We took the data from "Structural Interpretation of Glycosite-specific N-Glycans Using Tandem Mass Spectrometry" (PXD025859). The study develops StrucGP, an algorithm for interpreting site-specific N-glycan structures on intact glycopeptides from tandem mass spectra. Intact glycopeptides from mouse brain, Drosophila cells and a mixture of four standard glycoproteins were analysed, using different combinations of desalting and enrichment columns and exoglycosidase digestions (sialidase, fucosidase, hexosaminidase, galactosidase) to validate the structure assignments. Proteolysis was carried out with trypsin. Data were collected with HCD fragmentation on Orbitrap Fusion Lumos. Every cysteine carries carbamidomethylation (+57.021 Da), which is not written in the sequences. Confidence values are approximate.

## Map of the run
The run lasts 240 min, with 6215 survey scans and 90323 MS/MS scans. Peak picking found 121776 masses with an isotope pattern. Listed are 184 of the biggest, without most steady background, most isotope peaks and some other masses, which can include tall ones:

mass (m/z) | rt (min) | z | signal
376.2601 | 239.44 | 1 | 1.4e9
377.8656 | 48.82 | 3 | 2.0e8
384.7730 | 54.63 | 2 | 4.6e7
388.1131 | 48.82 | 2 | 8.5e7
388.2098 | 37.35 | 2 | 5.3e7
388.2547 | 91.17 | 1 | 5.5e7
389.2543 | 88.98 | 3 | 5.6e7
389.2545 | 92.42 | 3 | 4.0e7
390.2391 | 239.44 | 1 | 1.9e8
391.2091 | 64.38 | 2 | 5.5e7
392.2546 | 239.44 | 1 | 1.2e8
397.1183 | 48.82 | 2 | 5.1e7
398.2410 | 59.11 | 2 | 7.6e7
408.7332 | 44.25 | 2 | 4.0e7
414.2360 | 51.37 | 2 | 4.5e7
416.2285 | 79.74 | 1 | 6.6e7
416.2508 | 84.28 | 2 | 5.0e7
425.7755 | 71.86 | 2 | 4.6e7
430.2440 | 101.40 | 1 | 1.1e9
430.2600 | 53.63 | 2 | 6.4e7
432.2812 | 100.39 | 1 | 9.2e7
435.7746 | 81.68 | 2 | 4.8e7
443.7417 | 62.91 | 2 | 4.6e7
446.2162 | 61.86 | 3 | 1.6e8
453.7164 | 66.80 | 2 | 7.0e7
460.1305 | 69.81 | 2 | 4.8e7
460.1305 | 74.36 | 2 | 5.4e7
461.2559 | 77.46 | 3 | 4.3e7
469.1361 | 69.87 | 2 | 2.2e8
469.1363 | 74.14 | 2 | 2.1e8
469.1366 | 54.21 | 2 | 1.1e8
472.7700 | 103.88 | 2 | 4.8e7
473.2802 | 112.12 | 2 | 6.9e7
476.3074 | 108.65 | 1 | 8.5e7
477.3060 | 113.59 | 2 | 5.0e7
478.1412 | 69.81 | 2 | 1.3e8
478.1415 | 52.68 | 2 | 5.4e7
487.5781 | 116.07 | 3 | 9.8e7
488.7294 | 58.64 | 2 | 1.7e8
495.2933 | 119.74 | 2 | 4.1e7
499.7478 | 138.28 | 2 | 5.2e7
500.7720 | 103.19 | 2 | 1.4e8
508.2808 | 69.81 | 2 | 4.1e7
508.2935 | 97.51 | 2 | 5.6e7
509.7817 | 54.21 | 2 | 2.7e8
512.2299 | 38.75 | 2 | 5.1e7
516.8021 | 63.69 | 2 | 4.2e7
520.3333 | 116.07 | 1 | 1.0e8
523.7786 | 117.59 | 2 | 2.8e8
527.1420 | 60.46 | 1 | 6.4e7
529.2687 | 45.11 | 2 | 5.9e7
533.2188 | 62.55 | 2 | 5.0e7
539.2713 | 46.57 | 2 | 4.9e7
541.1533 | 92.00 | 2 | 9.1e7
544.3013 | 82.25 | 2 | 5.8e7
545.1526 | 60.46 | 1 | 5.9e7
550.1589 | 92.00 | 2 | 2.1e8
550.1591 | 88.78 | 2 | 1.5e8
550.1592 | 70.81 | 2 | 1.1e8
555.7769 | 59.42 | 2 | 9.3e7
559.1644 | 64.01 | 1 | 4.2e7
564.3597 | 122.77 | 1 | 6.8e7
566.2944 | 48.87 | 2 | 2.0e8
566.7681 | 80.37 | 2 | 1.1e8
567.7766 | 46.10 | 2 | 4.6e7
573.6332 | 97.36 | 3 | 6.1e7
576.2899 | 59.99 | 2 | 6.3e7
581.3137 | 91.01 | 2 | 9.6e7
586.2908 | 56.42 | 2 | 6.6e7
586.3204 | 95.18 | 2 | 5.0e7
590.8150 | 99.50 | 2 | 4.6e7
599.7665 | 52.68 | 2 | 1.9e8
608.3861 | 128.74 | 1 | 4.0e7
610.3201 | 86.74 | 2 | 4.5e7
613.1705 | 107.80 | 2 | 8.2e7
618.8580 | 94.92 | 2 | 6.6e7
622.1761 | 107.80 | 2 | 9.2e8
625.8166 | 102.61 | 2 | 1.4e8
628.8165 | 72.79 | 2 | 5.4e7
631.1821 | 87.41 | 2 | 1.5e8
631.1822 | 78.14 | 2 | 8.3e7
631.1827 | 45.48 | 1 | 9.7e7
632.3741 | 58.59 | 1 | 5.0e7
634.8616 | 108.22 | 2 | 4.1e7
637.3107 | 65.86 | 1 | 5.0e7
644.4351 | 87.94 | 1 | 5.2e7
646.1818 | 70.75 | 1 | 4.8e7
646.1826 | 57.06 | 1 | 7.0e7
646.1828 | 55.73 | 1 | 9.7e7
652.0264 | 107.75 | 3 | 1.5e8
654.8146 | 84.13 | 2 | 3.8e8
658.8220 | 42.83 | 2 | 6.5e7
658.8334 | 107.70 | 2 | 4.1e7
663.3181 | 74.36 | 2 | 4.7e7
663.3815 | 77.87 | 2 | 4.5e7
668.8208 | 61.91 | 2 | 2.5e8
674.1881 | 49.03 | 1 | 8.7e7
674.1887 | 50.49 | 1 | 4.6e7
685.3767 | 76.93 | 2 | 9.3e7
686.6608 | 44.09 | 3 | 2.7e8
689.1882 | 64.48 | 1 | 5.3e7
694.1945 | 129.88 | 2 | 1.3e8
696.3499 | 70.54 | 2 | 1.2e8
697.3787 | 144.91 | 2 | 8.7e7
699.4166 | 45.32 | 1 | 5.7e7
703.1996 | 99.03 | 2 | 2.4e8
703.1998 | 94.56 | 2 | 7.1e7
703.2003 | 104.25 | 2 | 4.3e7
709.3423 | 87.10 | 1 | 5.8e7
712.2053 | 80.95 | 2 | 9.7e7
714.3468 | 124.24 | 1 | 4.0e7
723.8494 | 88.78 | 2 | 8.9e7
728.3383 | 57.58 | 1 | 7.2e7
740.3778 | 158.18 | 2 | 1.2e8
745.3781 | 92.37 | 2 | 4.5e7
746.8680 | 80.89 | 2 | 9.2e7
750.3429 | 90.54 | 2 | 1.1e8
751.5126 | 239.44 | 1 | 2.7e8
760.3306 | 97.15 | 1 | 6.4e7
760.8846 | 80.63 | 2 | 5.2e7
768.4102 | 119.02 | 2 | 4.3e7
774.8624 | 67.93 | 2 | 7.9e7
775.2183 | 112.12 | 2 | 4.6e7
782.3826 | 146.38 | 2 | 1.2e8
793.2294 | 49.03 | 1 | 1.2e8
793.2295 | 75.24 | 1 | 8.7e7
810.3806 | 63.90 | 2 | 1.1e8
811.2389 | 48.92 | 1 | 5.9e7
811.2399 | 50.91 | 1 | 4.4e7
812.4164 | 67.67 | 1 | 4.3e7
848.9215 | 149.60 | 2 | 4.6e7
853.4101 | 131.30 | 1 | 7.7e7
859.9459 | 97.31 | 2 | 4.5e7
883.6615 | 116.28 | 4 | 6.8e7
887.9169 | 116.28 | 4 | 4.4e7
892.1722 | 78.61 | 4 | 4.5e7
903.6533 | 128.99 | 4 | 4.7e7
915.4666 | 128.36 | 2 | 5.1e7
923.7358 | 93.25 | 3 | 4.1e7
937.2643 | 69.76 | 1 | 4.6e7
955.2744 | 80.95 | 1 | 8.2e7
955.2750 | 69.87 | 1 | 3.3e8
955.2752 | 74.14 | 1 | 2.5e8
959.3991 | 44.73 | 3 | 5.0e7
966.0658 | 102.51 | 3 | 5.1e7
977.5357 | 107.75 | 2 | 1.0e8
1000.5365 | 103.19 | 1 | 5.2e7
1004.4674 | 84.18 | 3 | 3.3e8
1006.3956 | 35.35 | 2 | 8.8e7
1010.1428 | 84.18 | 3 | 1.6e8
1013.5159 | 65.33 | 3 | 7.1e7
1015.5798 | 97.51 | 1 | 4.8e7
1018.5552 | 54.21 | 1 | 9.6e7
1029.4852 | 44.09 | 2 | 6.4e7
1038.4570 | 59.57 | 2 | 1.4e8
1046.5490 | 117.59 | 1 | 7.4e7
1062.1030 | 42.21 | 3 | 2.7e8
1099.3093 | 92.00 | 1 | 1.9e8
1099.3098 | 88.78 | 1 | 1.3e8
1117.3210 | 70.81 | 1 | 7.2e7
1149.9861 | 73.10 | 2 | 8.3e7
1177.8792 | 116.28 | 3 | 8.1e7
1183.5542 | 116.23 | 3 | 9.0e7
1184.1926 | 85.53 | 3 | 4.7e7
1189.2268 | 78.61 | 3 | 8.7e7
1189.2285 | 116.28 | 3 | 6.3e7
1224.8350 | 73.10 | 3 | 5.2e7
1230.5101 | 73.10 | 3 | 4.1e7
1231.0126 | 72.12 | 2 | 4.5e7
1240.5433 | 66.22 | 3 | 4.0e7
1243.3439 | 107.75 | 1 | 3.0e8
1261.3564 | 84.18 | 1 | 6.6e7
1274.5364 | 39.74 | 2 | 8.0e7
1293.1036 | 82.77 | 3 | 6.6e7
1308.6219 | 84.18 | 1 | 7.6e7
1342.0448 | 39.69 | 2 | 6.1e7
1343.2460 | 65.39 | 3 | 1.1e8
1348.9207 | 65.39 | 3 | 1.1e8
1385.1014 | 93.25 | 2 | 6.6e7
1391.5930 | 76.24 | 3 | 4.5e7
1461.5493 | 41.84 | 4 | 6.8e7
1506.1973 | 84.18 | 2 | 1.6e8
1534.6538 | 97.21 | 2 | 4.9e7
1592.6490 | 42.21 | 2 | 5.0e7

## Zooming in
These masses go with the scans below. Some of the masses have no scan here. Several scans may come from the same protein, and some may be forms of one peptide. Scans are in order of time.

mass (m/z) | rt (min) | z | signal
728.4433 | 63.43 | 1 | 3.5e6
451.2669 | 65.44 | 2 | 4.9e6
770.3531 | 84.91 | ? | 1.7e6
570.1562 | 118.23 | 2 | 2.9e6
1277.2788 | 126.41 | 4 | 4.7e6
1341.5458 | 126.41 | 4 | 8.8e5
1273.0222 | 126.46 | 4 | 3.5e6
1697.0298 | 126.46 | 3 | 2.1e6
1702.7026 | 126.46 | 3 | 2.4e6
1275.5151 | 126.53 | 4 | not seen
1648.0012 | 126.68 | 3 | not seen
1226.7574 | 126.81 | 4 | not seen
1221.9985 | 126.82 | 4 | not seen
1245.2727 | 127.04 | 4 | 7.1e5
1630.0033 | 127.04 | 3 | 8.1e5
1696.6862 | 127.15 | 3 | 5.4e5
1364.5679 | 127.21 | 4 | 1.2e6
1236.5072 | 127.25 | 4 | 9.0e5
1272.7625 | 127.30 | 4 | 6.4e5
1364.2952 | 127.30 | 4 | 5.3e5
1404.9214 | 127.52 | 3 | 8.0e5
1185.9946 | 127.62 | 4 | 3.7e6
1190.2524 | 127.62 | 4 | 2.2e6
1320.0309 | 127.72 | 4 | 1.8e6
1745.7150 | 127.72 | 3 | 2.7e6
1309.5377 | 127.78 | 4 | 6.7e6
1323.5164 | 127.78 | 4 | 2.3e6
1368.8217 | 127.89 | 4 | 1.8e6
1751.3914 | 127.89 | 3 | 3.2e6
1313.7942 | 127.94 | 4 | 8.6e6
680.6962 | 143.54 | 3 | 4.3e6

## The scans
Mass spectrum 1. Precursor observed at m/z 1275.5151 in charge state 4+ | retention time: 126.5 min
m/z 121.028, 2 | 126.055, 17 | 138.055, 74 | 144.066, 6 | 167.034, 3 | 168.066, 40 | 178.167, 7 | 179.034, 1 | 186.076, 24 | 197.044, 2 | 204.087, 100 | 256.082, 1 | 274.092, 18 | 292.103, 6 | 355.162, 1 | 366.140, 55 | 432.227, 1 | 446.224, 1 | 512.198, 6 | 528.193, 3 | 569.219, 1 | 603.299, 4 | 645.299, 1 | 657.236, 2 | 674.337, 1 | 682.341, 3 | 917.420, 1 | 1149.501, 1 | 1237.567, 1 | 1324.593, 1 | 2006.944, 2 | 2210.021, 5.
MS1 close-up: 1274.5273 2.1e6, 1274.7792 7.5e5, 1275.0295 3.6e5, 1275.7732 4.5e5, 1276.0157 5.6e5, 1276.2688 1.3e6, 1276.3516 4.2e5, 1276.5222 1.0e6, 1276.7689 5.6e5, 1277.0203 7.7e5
Assignment: AVISMLNETMNEAPEETK with an N-glycan of about 3090 Da, composition not settled, taking the precursor as the M+2 isotope peak
Confidence in the match: probable
Interpreted peaks: 138.055 HexNAc fragment oxonium, 144.066 HexNAc fragment oxonium, 168.066 HexNAc-2H2O oxonium, 186.076 HexNAc-H2O oxonium, 204.087 HexNAc oxonium, 274.092 NeuAc-H2O oxonium, 292.103 NeuAc oxonium, 366.140 HexHexNAc oxonium, 512.198 HexHexNAcFuc oxonium, 528.193 Hex2HexNAc oxonium, 603.299 y_5, 657.236 HexHexNAcNeuAc oxonium, 674.337 y_6, 917.420 y_8, 1149.501 y_10, 2006.944 Y0, 2210.021 Y1

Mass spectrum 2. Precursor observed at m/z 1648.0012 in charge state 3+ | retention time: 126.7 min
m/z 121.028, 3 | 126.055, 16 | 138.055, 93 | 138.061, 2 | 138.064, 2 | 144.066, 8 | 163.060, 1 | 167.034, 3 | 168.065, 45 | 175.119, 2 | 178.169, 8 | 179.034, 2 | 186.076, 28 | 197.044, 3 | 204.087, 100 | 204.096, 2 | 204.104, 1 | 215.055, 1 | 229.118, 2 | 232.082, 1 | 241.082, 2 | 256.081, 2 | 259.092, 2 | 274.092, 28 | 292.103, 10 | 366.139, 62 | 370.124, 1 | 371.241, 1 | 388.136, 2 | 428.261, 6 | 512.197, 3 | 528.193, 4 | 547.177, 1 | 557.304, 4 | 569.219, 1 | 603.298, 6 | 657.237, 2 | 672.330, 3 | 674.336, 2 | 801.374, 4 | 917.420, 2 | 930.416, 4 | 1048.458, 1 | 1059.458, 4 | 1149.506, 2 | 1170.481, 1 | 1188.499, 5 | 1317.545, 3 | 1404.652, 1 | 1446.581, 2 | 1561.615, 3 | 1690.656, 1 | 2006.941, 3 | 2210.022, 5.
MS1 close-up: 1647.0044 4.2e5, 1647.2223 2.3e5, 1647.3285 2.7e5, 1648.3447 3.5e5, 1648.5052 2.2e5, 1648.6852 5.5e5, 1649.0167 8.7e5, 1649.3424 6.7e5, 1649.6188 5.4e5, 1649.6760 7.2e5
Assignment: AVISMLNETMNEAPEETK with an N-glycan of about 2935 Da, composition not settled
Confidence in the match: probable
Interpreted peaks: 138.055 HexNAc fragment oxonium, 144.066 HexNAc fragment oxonium, 168.065 HexNAc-2H2O oxonium, 186.076 HexNAc-H2O oxonium, 204.087 HexNAc oxonium, 241.082 int EE-H2O, 259.092 int EE, 274.092 NeuAc-H2O oxonium, 292.103 NeuAc oxonium, 366.139 HexHexNAc oxonium, 528.193 Hex2HexNAc oxonium, 603.298 y_5, 657.237 HexHexNAcNeuAc oxonium, 674.336 y_6, 917.420 y_8, 1048.458 y_9, 1149.506 y_10, 1404.652 b_13, 2006.941 Y0, 2210.022 Y1

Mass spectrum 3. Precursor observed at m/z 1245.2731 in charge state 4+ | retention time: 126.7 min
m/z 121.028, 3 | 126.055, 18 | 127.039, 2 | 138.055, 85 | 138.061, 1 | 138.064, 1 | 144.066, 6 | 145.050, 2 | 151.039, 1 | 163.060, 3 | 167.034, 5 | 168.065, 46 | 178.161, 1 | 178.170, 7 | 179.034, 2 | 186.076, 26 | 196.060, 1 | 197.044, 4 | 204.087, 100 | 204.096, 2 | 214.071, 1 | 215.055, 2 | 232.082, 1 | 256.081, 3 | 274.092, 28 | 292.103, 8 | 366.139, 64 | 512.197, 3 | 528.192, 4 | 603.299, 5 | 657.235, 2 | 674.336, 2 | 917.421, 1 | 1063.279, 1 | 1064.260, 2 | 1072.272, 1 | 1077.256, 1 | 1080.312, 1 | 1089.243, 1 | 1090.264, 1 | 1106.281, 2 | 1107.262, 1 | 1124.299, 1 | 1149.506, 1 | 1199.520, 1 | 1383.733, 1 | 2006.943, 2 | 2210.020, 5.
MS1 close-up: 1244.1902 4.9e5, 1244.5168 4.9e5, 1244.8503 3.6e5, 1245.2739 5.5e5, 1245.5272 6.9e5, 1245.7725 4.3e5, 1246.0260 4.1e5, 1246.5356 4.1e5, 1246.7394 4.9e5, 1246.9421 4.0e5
Assignment: AVISMLNETMNEAPEETK plus an N-glycan near 2969 Da; its composition is open, taking the precursor as the M+2 isotope peak
Confidence in the match: probable
Interpreted peaks: 138.055 HexNAc fragment oxonium, 144.066 HexNAc fragment oxonium, 168.065 HexNAc-2H2O oxonium, 186.076 HexNAc-H2O oxonium, 204.087 HexNAc oxonium, 366.139 HexHexNAc oxonium, 512.197 HexHexNAcFuc oxonium, 528.192 Hex2HexNAc oxonium, 603.299 y_5, 674.336 y_6, 917.421 y_8, 1149.506 y_10, 2006.943 Y0, 2210.020 Y1

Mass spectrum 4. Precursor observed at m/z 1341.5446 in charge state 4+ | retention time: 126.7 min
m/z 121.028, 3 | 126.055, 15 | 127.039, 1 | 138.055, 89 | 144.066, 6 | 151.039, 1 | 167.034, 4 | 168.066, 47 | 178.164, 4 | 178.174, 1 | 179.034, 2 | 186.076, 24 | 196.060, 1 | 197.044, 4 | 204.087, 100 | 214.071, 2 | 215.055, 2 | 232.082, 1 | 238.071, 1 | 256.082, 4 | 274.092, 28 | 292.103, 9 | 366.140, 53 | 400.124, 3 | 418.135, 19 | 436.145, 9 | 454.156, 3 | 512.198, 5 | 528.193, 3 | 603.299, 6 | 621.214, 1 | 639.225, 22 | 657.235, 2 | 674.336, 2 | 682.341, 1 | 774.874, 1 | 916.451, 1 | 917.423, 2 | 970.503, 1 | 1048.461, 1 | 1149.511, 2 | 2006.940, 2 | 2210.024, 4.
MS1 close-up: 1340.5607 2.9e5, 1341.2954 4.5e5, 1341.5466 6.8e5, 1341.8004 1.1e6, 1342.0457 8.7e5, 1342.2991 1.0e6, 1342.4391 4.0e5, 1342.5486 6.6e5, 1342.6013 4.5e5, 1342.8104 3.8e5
Assignment: AVISMLNETMNEAPEETK plus an N-glycan near 3356 Da; its composition is open
Confidence in the match: probable
Interpreted peaks: 138.055 HexNAc fragment oxonium, 144.066 HexNAc fragment oxonium, 168.066 HexNAc-2H2O oxonium, 186.076 HexNAc-H2O oxonium, 204.087 HexNAc oxonium, 274.092 NeuAc-H2O oxonium, 292.103 NeuAc oxonium, 366.140 HexHexNAc oxonium, 512.198 HexHexNAcFuc oxonium, 528.193 Hex2HexNAc oxonium, 603.299 y_5, 657.235 HexHexNAcNeuAc oxonium, 674.336 y_6, 917.423 y_8, 1048.461 y_9, 1149.511 y_10, 2006.940 Y0, 2210.024 Y1

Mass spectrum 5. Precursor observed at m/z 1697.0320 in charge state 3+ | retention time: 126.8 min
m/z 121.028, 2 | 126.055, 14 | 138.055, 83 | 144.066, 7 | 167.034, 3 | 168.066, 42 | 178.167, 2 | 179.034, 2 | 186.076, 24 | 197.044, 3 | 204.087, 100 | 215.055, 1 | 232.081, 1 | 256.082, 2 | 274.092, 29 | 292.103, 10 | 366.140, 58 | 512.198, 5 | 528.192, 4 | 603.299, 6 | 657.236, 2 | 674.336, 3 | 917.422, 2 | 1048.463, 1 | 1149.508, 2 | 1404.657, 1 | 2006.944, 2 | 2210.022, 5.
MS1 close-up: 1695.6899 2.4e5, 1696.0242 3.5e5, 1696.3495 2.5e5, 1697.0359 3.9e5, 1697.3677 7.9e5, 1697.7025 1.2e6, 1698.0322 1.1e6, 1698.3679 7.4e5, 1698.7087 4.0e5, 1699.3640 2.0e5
Assignment: AVISMLNETMNEAPEETK carrying about 3082 Da of N-glycan of unsettled composition
Confidence in the match: probable
Interpreted peaks: 138.055 HexNAc fragment oxonium, 144.066 HexNAc fragment oxonium, 168.066 HexNAc-2H2O oxonium, 186.076 HexNAc-H2O oxonium, 204.087 HexNAc oxonium, 274.092 NeuAc-H2O oxonium, 292.103 NeuAc oxonium, 366.140 HexHexNAc oxonium, 512.198 HexHexNAcFuc oxonium, 528.192 Hex2HexNAc oxonium, 603.299 y_5, 657.236 HexHexNAcNeuAc oxonium, 674.336 y_6, 917.422 y_8, 1048.463 y_9, 1149.508 y_10, 1404.657 b_13, 2006.944 Y0, 2210.022 Y1

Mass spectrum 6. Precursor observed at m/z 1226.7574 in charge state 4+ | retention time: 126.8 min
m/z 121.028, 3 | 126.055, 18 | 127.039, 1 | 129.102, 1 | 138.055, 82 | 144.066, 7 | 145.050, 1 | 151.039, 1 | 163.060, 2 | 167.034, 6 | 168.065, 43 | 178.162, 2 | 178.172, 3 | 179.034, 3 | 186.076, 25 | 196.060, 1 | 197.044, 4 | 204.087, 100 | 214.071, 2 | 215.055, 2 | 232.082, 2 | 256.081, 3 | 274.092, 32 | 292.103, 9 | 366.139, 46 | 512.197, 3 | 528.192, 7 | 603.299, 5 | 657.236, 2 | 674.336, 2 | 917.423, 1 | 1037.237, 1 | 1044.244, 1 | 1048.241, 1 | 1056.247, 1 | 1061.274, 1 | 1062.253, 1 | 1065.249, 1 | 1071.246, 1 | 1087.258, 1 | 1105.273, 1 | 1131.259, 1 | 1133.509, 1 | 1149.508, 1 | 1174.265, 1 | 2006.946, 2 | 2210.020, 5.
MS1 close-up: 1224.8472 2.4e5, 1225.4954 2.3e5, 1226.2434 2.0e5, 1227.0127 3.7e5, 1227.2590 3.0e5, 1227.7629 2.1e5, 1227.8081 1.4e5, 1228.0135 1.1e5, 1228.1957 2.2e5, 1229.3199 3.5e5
Assignment: AVISMLNETMNEAPEETK plus an N-glycan near 2895 Da; its composition is open, taking the precursor as the M+2 isotope peak
Confidence in the match: probable
Interpreted peaks: 129.102 y_1-H2O, 138.055 HexNAc fragment oxonium, 144.066 HexNAc fragment oxonium, 168.065 HexNAc-2H2O oxonium, 186.076 HexNAc-H2O oxonium, 204.087 HexNAc oxonium, 274.092 NeuAc-H2O oxonium, 292.103 NeuAc oxonium, 366.139 HexHexNAc oxonium, 512.197 HexHexNAcFuc oxonium, 528.192 Hex2HexNAc oxonium, 603.299 y_5, 657.236 HexHexNAcNeuAc oxonium, 674.336 y_6, 917.423 y_8, 1149.508 y_10, 2006.946 Y0, 2210.020 Y1

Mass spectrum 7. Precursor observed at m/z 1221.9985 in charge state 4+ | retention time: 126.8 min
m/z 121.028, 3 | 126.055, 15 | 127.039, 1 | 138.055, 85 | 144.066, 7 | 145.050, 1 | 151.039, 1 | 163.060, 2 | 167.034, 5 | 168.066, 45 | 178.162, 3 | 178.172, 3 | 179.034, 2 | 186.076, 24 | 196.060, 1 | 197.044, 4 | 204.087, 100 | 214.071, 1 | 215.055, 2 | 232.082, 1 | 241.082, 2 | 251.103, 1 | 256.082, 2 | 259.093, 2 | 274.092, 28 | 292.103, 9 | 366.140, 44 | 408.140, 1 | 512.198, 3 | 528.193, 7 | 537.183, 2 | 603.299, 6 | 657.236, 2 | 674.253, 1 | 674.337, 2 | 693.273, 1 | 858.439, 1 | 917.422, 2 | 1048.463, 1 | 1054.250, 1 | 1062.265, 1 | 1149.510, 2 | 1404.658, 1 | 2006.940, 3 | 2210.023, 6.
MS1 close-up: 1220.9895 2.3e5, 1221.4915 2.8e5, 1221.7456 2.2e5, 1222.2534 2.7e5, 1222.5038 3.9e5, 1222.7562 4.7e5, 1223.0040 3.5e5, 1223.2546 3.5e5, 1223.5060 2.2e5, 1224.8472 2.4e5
Assignment: AVISMLN(+2878.02)ETMNEAPEETK
Confidence in the match: probable
Interpreted peaks: 138.055 HexNAc fragment oxonium, 144.066 HexNAc fragment oxonium, 168.066 HexNAc-2H2O oxonium, 186.076 HexNAc-H2O oxonium, 204.087 HexNAc oxonium, 241.082 int EE-H2O, 259.093 int EE, 274.092 NeuAc-H2O oxonium, 292.103 NeuAc oxonium, 366.140 HexHexNAc oxonium, 512.198 HexHexNAcFuc oxonium, 528.193 Hex2HexNAc oxonium, 603.299 y_5, 657.236 HexHexNAcNeuAc oxonium, 674.337 y_6, 858.439 b_8, 917.422 y_8, 1048.463 y_9, 1149.510 y_10, 1404.658 b_13, 2006.940 Y0, 2210.023 Y1

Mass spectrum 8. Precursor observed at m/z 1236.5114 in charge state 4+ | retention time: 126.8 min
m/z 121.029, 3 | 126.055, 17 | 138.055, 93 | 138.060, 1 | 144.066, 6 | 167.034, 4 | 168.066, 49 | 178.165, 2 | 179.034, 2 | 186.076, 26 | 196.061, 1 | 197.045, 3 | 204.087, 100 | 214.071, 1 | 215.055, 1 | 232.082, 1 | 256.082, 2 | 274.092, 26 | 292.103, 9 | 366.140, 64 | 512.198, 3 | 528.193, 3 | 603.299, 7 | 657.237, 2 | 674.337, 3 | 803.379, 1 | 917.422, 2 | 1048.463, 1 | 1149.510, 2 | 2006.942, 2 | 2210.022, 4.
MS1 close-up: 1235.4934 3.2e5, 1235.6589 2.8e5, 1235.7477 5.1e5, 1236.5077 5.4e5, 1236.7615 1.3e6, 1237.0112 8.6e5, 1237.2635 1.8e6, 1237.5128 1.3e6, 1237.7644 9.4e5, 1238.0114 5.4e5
Assignment: AVISMLNETMNEAPEETK with an N-glycan of about 2936 Da, composition not settled
Confidence in the match: probable
Interpreted peaks: 138.055 HexNAc fragment oxonium, 144.066 HexNAc fragment oxonium, 168.066 HexNAc-2H2O oxonium, 186.076 HexNAc-H2O oxonium, 204.087 HexNAc oxonium, 274.092 NeuAc-H2O oxonium, 292.103 NeuAc oxonium, 366.140 HexHexNAc oxonium, 512.198 HexHexNAcFuc oxonium, 528.193 Hex2HexNAc oxonium, 603.299 y_5, 657.237 HexHexNAcNeuAc oxonium, 674.337 y_6, 803.379 y_7, 917.422 y_8, 1048.463 y_9, 1149.510 y_10, 2006.942 Y0, 2210.022 Y1

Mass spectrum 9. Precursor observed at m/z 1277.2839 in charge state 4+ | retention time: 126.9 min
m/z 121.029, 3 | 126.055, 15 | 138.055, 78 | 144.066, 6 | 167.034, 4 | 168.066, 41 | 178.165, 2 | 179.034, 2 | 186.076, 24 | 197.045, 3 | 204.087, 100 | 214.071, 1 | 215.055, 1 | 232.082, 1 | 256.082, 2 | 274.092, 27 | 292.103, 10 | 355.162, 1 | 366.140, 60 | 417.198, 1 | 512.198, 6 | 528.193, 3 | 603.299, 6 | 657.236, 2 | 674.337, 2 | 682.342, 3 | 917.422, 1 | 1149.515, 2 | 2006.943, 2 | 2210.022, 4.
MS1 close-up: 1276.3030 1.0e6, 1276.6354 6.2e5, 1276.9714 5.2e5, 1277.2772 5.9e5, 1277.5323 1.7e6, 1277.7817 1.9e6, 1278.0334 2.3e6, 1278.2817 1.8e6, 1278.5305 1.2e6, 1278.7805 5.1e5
Assignment: AVISMLNETMNEAPEETK, glycosylated (about 3098 Da of glycan, composition uncertain), taking the precursor as the M+1 isotope peak
Confidence in the match: probable
Interpreted peaks: 138.055 HexNAc fragment oxonium, 144.066 HexNAc fragment oxonium, 168.066 HexNAc-2H2O oxonium, 186.076 HexNAc-H2O oxonium, 204.087 HexNAc oxonium, 274.092 NeuAc-H2O oxonium, 292.103 NeuAc oxonium, 366.140 HexHexNAc oxonium, 512.198 HexHexNAcFuc oxonium, 528.193 Hex2HexNAc oxonium, 603.299 y_5, 657.236 HexHexNAcNeuAc oxonium, 674.337 y_6, 917.422 y_8, 1149.515 y_10, 2006.943 Y0, 2210.022 Y1

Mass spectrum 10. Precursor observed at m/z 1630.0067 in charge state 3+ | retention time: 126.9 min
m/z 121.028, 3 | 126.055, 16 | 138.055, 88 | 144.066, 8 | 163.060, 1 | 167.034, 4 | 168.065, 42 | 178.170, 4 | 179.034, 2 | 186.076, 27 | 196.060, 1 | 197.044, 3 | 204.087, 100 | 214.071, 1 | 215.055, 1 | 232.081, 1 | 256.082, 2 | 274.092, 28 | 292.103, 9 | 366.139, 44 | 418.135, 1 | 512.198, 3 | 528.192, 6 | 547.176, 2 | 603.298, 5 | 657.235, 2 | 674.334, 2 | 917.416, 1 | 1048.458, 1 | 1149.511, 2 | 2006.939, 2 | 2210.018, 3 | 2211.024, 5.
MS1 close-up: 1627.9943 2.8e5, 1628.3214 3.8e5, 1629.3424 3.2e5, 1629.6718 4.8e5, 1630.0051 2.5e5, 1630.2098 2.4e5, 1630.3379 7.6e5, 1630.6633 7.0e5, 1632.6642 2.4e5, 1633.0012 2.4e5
Assignment: AVISMLNETMNEAPEETK, glycosylated (about 2880 Da of glycan, composition uncertain), taking the precursor as the M+1 isotope peak
Confidence in the match: probable
Interpreted peaks: 138.055 HexNAc fragment oxonium, 144.066 HexNAc fragment oxonium, 168.065 HexNAc-2H2O oxonium, 186.076 HexNAc-H2O oxonium, 204.087 HexNAc oxonium, 366.139 HexHexNAc oxonium, 528.192 Hex2HexNAc oxonium, 603.298 y_5, 674.334 y_6, 917.416 y_8, 1048.458 y_9, 1149.511 y_10, 2006.939 Y0, 2210.018 Y1, 2211.024 Y1 13C

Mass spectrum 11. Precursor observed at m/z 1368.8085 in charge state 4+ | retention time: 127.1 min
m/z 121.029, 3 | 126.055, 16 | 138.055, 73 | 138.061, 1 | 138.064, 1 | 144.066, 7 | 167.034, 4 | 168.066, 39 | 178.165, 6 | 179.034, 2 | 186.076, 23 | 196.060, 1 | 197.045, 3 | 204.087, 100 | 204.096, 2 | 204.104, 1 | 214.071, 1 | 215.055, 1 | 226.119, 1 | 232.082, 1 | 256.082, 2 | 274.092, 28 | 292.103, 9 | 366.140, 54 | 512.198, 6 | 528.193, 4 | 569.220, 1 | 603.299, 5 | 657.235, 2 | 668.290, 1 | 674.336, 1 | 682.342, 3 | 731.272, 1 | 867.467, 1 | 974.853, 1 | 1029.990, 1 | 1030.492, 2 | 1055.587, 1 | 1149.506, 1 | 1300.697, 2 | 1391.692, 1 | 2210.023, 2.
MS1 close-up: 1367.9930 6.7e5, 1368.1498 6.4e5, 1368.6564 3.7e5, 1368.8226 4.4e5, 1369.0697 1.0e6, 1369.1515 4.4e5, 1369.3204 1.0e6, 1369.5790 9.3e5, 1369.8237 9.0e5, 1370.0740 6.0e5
Assignment: unknown

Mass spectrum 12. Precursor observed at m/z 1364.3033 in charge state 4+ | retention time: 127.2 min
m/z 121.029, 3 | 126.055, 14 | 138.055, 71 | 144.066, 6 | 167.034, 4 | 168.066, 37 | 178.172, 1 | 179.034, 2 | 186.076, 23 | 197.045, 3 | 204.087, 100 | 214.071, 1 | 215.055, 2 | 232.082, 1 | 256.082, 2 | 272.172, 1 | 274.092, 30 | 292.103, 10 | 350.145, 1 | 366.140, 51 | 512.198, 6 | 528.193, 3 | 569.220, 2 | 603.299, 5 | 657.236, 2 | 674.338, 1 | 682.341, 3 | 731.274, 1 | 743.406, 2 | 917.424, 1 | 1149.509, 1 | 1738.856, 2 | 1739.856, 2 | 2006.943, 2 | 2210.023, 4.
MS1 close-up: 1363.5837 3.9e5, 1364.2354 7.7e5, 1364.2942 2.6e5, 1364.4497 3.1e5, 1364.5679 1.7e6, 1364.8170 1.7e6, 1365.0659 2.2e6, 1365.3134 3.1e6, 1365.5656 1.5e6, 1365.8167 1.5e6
Assignment: AVISMLNETMNEAPEETK, glycosylated (about 3447 Da of glycan, composition uncertain)
Confidence in the match: probable
Interpreted peaks: 138.055 HexNAc fragment oxonium, 144.066 HexNAc fragment oxonium, 168.066 HexNAc-2H2O oxonium, 186.076 HexNAc-H2O oxonium, 204.087 HexNAc oxonium, 274.092 NeuAc-H2O oxonium, 292.103 NeuAc oxonium, 366.140 HexHexNAc oxonium, 512.198 HexHexNAcFuc oxonium, 528.193 Hex2HexNAc oxonium, 603.299 y_5, 657.236 HexHexNAcNeuAc oxonium, 674.338 y_6, 917.424 y_8, 1149.509 y_10, 2006.943 Y0, 2210.023 Y1

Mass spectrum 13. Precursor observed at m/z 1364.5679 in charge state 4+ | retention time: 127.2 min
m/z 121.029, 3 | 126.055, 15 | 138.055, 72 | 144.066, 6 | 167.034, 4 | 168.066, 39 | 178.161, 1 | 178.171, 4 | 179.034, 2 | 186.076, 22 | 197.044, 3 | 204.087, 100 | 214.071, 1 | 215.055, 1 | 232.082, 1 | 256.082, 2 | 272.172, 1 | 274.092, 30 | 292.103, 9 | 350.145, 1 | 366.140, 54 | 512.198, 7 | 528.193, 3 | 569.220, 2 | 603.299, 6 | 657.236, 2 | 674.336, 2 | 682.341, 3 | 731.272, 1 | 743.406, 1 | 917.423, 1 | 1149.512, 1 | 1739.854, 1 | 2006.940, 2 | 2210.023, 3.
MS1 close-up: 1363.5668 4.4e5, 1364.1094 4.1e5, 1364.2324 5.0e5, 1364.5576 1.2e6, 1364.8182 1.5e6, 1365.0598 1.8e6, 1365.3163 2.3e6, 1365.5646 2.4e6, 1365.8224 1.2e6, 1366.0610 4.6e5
Assignment: AVISMLNETMNEAPEETK carrying about 3447 Da of N-glycan of unsettled composition, taking the precursor as the M+1 isotope peak
Confidence in the match: probable
Interpreted peaks: 138.055 HexNAc fragment oxonium, 144.066 HexNAc fragment oxonium, 168.066 HexNAc-2H2O oxonium, 186.076 HexNAc-H2O oxonium, 204.087 HexNAc oxonium, 274.092 NeuAc-H2O oxonium, 292.103 NeuAc oxonium, 366.140 HexHexNAc oxonium, 512.198 HexHexNAcFuc oxonium, 528.193 Hex2HexNAc oxonium, 603.299 y_5, 657.236 HexHexNAcNeuAc oxonium, 674.336 y_6, 917.423 y_8, 1149.512 y_10, 2006.940 Y0, 2210.023 Y1

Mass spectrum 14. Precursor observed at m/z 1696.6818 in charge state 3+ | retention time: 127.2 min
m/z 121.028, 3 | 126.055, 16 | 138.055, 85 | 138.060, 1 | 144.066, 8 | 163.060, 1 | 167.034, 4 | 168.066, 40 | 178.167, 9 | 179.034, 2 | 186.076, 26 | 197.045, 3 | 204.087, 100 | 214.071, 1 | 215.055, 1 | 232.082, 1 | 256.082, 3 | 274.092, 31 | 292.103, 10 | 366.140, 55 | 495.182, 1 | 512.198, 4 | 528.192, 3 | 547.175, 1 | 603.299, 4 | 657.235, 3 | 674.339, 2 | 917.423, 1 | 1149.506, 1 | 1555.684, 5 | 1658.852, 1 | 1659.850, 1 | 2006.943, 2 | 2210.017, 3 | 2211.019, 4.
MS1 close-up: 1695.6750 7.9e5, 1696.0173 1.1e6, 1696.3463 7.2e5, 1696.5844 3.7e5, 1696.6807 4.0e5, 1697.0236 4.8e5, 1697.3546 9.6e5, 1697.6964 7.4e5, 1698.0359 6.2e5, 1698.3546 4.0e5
Assignment: AVISMLN(+3081.09)ETMNEAPEETK
Confidence in the match: probable
Interpreted peaks: 138.055 HexNAc fragment oxonium, 144.066 HexNAc fragment oxonium, 168.066 HexNAc-2H2O oxonium, 186.076 HexNAc-H2O oxonium, 204.087 HexNAc oxonium, 274.092 NeuAc-H2O oxonium, 292.103 NeuAc oxonium, 366.140 HexHexNAc oxonium, 512.198 HexHexNAcFuc oxonium, 528.192 Hex2HexNAc oxonium, 603.299 y_5, 657.235 HexHexNAcNeuAc oxonium, 674.339 y_6, 917.423 y_8, 1149.506 y_10, 2006.943 Y0, 2210.017 Y1, 2211.019 Y1 13C

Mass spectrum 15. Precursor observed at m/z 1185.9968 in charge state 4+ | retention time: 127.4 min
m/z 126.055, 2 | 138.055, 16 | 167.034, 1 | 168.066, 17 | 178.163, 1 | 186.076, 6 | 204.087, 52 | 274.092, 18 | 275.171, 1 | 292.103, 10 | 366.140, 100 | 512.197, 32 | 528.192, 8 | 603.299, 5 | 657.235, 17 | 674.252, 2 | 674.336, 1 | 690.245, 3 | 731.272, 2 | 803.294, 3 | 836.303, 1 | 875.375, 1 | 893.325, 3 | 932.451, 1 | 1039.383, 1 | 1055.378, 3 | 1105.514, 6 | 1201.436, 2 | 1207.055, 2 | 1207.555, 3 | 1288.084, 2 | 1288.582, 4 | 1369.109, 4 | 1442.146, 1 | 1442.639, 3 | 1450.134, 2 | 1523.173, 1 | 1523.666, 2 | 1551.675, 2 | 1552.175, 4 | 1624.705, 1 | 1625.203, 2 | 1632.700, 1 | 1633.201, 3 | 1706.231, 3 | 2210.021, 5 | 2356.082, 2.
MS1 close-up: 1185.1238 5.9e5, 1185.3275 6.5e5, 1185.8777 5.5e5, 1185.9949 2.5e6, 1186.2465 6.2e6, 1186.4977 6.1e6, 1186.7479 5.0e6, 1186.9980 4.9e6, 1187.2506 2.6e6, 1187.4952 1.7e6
Assignment: unidentified

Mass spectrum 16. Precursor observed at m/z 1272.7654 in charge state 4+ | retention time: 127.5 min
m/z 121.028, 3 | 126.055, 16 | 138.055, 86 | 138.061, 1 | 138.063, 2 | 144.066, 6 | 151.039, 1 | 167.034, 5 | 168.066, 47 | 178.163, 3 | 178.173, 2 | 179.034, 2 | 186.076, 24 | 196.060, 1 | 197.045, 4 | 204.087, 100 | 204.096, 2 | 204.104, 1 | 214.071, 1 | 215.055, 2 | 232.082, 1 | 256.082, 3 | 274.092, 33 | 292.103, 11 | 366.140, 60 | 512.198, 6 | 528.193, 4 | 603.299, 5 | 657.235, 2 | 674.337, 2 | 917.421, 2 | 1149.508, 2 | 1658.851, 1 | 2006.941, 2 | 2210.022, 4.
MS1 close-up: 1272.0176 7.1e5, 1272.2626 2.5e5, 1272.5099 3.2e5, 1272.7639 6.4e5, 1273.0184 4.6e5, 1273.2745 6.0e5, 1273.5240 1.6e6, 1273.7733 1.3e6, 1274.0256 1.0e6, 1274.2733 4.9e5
Assignment: AVISMLN(+3081.09)ETMNEAPEETK
Confidence in the match: probable
Interpreted peaks: 138.055 HexNAc fragment oxonium, 144.066 HexNAc fragment oxonium, 168.066 HexNAc-2H2O oxonium, 186.076 HexNAc-H2O oxonium, 204.087 HexNAc oxonium, 274.092 NeuAc-H2O oxonium, 292.103 NeuAc oxonium, 366.140 HexHexNAc oxonium, 512.198 HexHexNAcFuc oxonium, 528.193 Hex2HexNAc oxonium, 603.299 y_5, 657.235 HexHexNAcNeuAc oxonium, 674.337 y_6, 917.421 y_8, 1149.508 y_10, 2006.941 Y0, 2210.022 Y1

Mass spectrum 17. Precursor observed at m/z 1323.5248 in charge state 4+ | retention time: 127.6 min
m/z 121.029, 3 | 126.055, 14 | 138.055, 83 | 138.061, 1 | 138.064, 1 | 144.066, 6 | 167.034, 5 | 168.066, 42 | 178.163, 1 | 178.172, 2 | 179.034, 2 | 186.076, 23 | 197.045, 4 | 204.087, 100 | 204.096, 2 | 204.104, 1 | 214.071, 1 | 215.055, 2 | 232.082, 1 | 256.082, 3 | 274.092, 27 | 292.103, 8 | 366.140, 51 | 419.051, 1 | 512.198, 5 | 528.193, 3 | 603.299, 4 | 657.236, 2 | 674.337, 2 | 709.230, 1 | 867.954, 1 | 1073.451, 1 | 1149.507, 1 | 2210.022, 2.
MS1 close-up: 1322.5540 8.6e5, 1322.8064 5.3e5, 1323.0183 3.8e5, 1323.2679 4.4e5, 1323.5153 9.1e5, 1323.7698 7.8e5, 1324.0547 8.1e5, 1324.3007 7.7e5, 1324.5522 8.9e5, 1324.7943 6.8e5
Assignment: none found

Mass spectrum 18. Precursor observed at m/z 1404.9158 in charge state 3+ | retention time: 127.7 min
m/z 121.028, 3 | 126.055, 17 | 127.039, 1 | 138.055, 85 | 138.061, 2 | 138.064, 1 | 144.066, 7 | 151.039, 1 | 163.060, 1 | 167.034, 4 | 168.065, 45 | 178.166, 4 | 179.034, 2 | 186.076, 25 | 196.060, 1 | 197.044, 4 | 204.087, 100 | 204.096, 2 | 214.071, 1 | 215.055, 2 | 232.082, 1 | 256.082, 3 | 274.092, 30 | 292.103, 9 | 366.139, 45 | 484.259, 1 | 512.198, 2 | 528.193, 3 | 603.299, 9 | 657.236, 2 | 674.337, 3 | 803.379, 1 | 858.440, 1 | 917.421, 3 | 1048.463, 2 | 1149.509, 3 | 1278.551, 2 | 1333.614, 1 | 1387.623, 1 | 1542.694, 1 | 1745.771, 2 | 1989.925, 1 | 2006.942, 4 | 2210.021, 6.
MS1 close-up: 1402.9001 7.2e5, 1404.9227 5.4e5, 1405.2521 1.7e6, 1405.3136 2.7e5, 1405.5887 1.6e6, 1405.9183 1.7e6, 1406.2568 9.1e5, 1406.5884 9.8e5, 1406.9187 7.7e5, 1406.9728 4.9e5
Assignment: AVISMLNETMNEAPEETK, glycosylated (about 2206 Da of glycan, composition uncertain)
Confidence in the match: probable
Interpreted peaks: 138.055 HexNAc fragment oxonium, 144.066 HexNAc fragment oxonium, 168.065 HexNAc-2H2O oxonium, 186.076 HexNAc-H2O oxonium, 204.087 HexNAc oxonium, 274.092 NeuAc-H2O oxonium, 292.103 NeuAc oxonium, 366.139 HexHexNAc oxonium, 484.259 b_5-H2O, 512.198 HexHexNAcFuc oxonium, 528.193 Hex2HexNAc oxonium, 603.299 y_5, 657.236 HexHexNAcNeuAc oxonium, 674.337 y_6, 803.379 y_7, 858.440 b_8, 917.421 y_8, 1048.463 y_9, 1149.509 y_10, 1278.551 y_11, 1333.614 b_12, 1387.623 b_13-NH3, 2006.942 Y0, 2210.021 Y1

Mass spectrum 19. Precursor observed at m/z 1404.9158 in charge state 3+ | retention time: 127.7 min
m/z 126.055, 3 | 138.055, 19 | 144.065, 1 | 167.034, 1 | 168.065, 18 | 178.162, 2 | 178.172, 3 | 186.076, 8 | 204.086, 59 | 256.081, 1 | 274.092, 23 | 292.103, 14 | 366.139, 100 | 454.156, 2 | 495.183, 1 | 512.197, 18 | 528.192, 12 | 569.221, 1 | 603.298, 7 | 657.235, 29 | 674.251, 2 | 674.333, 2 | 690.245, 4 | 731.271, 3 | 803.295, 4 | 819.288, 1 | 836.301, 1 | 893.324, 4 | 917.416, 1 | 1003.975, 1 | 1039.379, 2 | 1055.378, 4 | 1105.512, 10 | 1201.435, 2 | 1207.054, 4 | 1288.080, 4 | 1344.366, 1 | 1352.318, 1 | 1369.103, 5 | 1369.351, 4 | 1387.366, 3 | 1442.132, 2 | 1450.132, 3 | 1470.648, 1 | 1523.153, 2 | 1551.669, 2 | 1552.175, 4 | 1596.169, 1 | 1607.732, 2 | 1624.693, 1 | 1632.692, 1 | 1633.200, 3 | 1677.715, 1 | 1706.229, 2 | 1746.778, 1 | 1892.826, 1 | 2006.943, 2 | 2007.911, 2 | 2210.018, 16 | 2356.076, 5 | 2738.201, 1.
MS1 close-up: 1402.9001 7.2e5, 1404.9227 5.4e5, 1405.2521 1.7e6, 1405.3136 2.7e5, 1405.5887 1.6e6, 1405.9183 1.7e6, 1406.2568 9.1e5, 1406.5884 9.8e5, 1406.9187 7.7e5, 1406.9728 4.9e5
Assignment: unknown

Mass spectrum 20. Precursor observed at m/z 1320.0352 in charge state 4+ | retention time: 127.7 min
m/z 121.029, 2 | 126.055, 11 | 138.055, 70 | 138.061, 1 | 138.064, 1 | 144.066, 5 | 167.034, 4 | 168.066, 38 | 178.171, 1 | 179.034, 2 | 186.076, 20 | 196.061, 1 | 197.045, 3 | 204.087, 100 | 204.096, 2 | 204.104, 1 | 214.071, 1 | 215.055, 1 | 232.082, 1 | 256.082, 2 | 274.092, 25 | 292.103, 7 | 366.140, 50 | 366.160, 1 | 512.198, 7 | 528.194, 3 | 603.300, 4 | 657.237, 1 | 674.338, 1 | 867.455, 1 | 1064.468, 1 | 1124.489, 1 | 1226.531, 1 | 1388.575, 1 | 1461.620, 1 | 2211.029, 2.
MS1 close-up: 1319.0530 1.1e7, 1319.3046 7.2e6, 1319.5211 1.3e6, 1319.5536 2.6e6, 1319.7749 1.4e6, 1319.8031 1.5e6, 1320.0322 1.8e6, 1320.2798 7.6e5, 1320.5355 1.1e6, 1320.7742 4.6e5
Assignment: no peptide assigned

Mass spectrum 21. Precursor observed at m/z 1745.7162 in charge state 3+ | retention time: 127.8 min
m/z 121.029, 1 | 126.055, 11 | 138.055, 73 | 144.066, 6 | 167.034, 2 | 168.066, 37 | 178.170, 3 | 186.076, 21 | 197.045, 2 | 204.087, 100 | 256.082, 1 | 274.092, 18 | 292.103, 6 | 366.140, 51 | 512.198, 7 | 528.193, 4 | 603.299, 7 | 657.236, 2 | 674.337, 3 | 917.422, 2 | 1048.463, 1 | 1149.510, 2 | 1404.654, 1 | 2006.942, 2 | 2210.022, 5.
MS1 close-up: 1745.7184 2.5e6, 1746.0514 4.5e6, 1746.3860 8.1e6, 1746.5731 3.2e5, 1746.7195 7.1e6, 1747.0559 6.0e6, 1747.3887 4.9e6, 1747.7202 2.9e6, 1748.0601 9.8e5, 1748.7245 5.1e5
Assignment: AVISMLNETMNEAPEETK, glycosylated (about 3227 Da of glycan, composition uncertain), taking the precursor as the M+1 isotope peak
Confidence in the match: probable
Interpreted peaks: 138.055 HexNAc fragment oxonium, 144.066 HexNAc fragment oxonium, 168.066 HexNAc-2H2O oxonium, 186.076 HexNAc-H2O oxonium, 204.087 HexNAc oxonium, 274.092 NeuAc-H2O oxonium, 292.103 NeuAc oxonium, 366.140 HexHexNAc oxonium, 512.198 HexHexNAcFuc oxonium, 528.193 Hex2HexNAc oxonium, 603.299 y_5, 657.236 HexHexNAcNeuAc oxonium, 674.337 y_6, 917.422 y_8, 1048.463 y_9, 1149.510 y_10, 1404.654 b_13, 2006.942 Y0, 2210.022 Y1

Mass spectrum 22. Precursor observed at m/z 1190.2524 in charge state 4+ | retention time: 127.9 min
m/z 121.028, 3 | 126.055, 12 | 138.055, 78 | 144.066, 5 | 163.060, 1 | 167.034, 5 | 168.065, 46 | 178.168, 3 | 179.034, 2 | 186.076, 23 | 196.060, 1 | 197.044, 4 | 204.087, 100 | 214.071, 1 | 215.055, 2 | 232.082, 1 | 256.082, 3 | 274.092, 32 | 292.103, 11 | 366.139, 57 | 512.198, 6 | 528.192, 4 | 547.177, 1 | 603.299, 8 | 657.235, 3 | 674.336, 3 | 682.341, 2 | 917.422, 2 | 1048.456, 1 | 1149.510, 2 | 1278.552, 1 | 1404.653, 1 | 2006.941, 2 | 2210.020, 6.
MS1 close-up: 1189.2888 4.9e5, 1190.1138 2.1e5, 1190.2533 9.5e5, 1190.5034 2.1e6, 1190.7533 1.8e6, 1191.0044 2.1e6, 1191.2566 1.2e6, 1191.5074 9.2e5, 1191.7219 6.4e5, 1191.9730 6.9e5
Assignment: AVISMLNETMNEAPEETK plus an N-glycan near 2750 Da; its composition is open, taking the precursor as the M+1 isotope peak
Confidence in the match: probable
Interpreted peaks: 138.055 HexNAc fragment oxonium, 144.066 HexNAc fragment oxonium, 168.065 HexNAc-2H2O oxonium, 186.076 HexNAc-H2O oxonium, 204.087 HexNAc oxonium, 366.139 HexHexNAc oxonium, 512.198 HexHexNAcFuc oxonium, 528.192 Hex2HexNAc oxonium, 603.299 y_5, 674.336 y_6, 917.422 y_8, 1048.456 y_9, 1149.510 y_10, 1278.552 y_11, 1404.653 b_13, 2006.941 Y0, 2210.020 Y1

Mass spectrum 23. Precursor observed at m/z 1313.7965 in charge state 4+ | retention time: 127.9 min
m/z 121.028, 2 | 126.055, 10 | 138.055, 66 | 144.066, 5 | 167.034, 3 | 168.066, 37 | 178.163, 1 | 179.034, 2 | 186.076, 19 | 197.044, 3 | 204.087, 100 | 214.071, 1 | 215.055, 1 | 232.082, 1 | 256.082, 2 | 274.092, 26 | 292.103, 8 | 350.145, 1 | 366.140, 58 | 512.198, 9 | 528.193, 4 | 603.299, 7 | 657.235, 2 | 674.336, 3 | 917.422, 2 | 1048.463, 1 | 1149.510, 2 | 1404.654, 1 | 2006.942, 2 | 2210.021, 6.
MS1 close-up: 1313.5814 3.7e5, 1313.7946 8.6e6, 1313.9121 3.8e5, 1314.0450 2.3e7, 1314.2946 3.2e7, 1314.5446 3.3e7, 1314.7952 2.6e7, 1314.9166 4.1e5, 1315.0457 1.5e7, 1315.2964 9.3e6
Assignment: AVISMLNETMNEAPEETK carrying about 3244 Da of N-glycan of unsettled composition, taking the precursor as the M+1 isotope peak
Confidence in the match: probable
Interpreted peaks: 138.055 HexNAc fragment oxonium, 144.066 HexNAc fragment oxonium, 168.066 HexNAc-2H2O oxonium, 186.076 HexNAc-H2O oxonium, 204.087 HexNAc oxonium, 274.092 NeuAc-H2O oxonium, 292.103 NeuAc oxonium, 366.140 HexHexNAc oxonium, 512.198 HexHexNAcFuc oxonium, 528.193 Hex2HexNAc oxonium, 603.299 y_5, 657.235 HexHexNAcNeuAc oxonium, 674.336 y_6, 917.422 y_8, 1048.463 y_9, 1149.510 y_10, 1404.654 b_13, 2006.942 Y0, 2210.021 Y1

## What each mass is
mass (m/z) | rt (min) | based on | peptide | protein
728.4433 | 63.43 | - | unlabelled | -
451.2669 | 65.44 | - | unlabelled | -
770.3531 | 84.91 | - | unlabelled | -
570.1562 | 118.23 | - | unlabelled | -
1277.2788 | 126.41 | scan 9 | AVISMLNETMNEAPEETK plus an N-glycan near 3098 Da; its composition is open, taking the precursor as the M+1 isotope peak | Slc1a2
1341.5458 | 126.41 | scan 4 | AVISMLNETMNEAPEETK, glycosylated (about 3356 Da of glycan, composition uncertain) | Slc1a2
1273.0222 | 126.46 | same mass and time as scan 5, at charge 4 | AVISMLNETMNEAPEETK carrying about 3082 Da of N-glycan of unsettled composition | Slc1a2
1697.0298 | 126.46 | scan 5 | AVISMLNETMNEAPEETK, glycosylated (about 3082 Da of glycan, composition uncertain) | Slc1a2
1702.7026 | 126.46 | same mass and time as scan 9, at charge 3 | AVISMLNETMNEAPEETK with an N-glycan of about 3098 Da, composition not settled, taking the precursor as the M+1 isotope peak | Slc1a2
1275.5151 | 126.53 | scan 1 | AVISMLNETMNEAPEETK with an N-glycan of about 3090 Da, composition not settled, taking the precursor as the M+2 isotope peak | Slc1a2
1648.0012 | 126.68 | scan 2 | AVISMLNETMNEAPEETK carrying about 2935 Da of N-glycan of unsettled composition | Slc1a2
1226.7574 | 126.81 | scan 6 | AVISMLNETMNEAPEETK, glycosylated (about 2895 Da of glycan, composition uncertain), taking the precursor as the M+2 isotope peak | Slc1a2
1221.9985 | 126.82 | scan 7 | AVISMLN(+2878.02)ETMNEAPEETK | Slc1a2
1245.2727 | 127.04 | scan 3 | AVISMLNETMNEAPEETK plus an N-glycan near 2969 Da; its composition is open, taking the precursor as the M+2 isotope peak | Slc1a2
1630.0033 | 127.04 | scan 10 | AVISMLNETMNEAPEETK, glycosylated (about 2880 Da of glycan, composition uncertain), taking the precursor as the M+1 isotope peak | Slc1a2
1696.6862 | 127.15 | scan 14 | AVISMLN(+3081.09)ETMNEAPEETK | Slc1a2
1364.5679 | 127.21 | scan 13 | AVISMLNETMNEAPEETK plus an N-glycan near 3447 Da; its composition is open, taking the precursor as the M+1 isotope peak | Slc1a2
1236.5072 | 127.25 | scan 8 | AVISMLNETMNEAPEETK plus an N-glycan near 2936 Da; its composition is open | Slc1a2
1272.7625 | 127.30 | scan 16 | AVISMLN(+3081.09)ETMNEAPEETK | Slc1a2
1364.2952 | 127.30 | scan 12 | AVISMLNETMNEAPEETK with an N-glycan of about 3447 Da, composition not settled | Slc1a2
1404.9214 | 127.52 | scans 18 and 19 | AVISMLNETMNEAPEETK with an N-glycan of about 2206 Da, composition not settled | Slc1a2
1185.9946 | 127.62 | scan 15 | unlabelled | -
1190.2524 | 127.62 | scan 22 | AVISMLNETMNEAPEETK, glycosylated (about 2750 Da of glycan, composition uncertain), taking the precursor as the M+1 isotope peak | Slc1a2
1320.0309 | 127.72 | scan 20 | unlabelled | -
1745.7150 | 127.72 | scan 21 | AVISMLNETMNEAPEETK, glycosylated (about 3227 Da of glycan, composition uncertain), taking the precursor as the M+1 isotope peak | Slc1a2
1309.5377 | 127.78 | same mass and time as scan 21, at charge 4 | AVISMLNETMNEAPEETK plus an N-glycan near 3227 Da; its composition is open, taking the precursor as the M+1 isotope peak | Slc1a2
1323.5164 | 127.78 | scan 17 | unlabelled | -
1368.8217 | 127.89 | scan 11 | unlabelled | -
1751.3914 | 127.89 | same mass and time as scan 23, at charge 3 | AVISMLNETMNEAPEETK, glycosylated (about 3244 Da of glycan, composition uncertain), taking the precursor as the M+1 isotope peak | Slc1a2
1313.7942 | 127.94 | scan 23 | AVISMLNETMNEAPEETK with an N-glycan of about 3244 Da, composition not settled, taking the precursor as the M+1 isotope peak | Slc1a2
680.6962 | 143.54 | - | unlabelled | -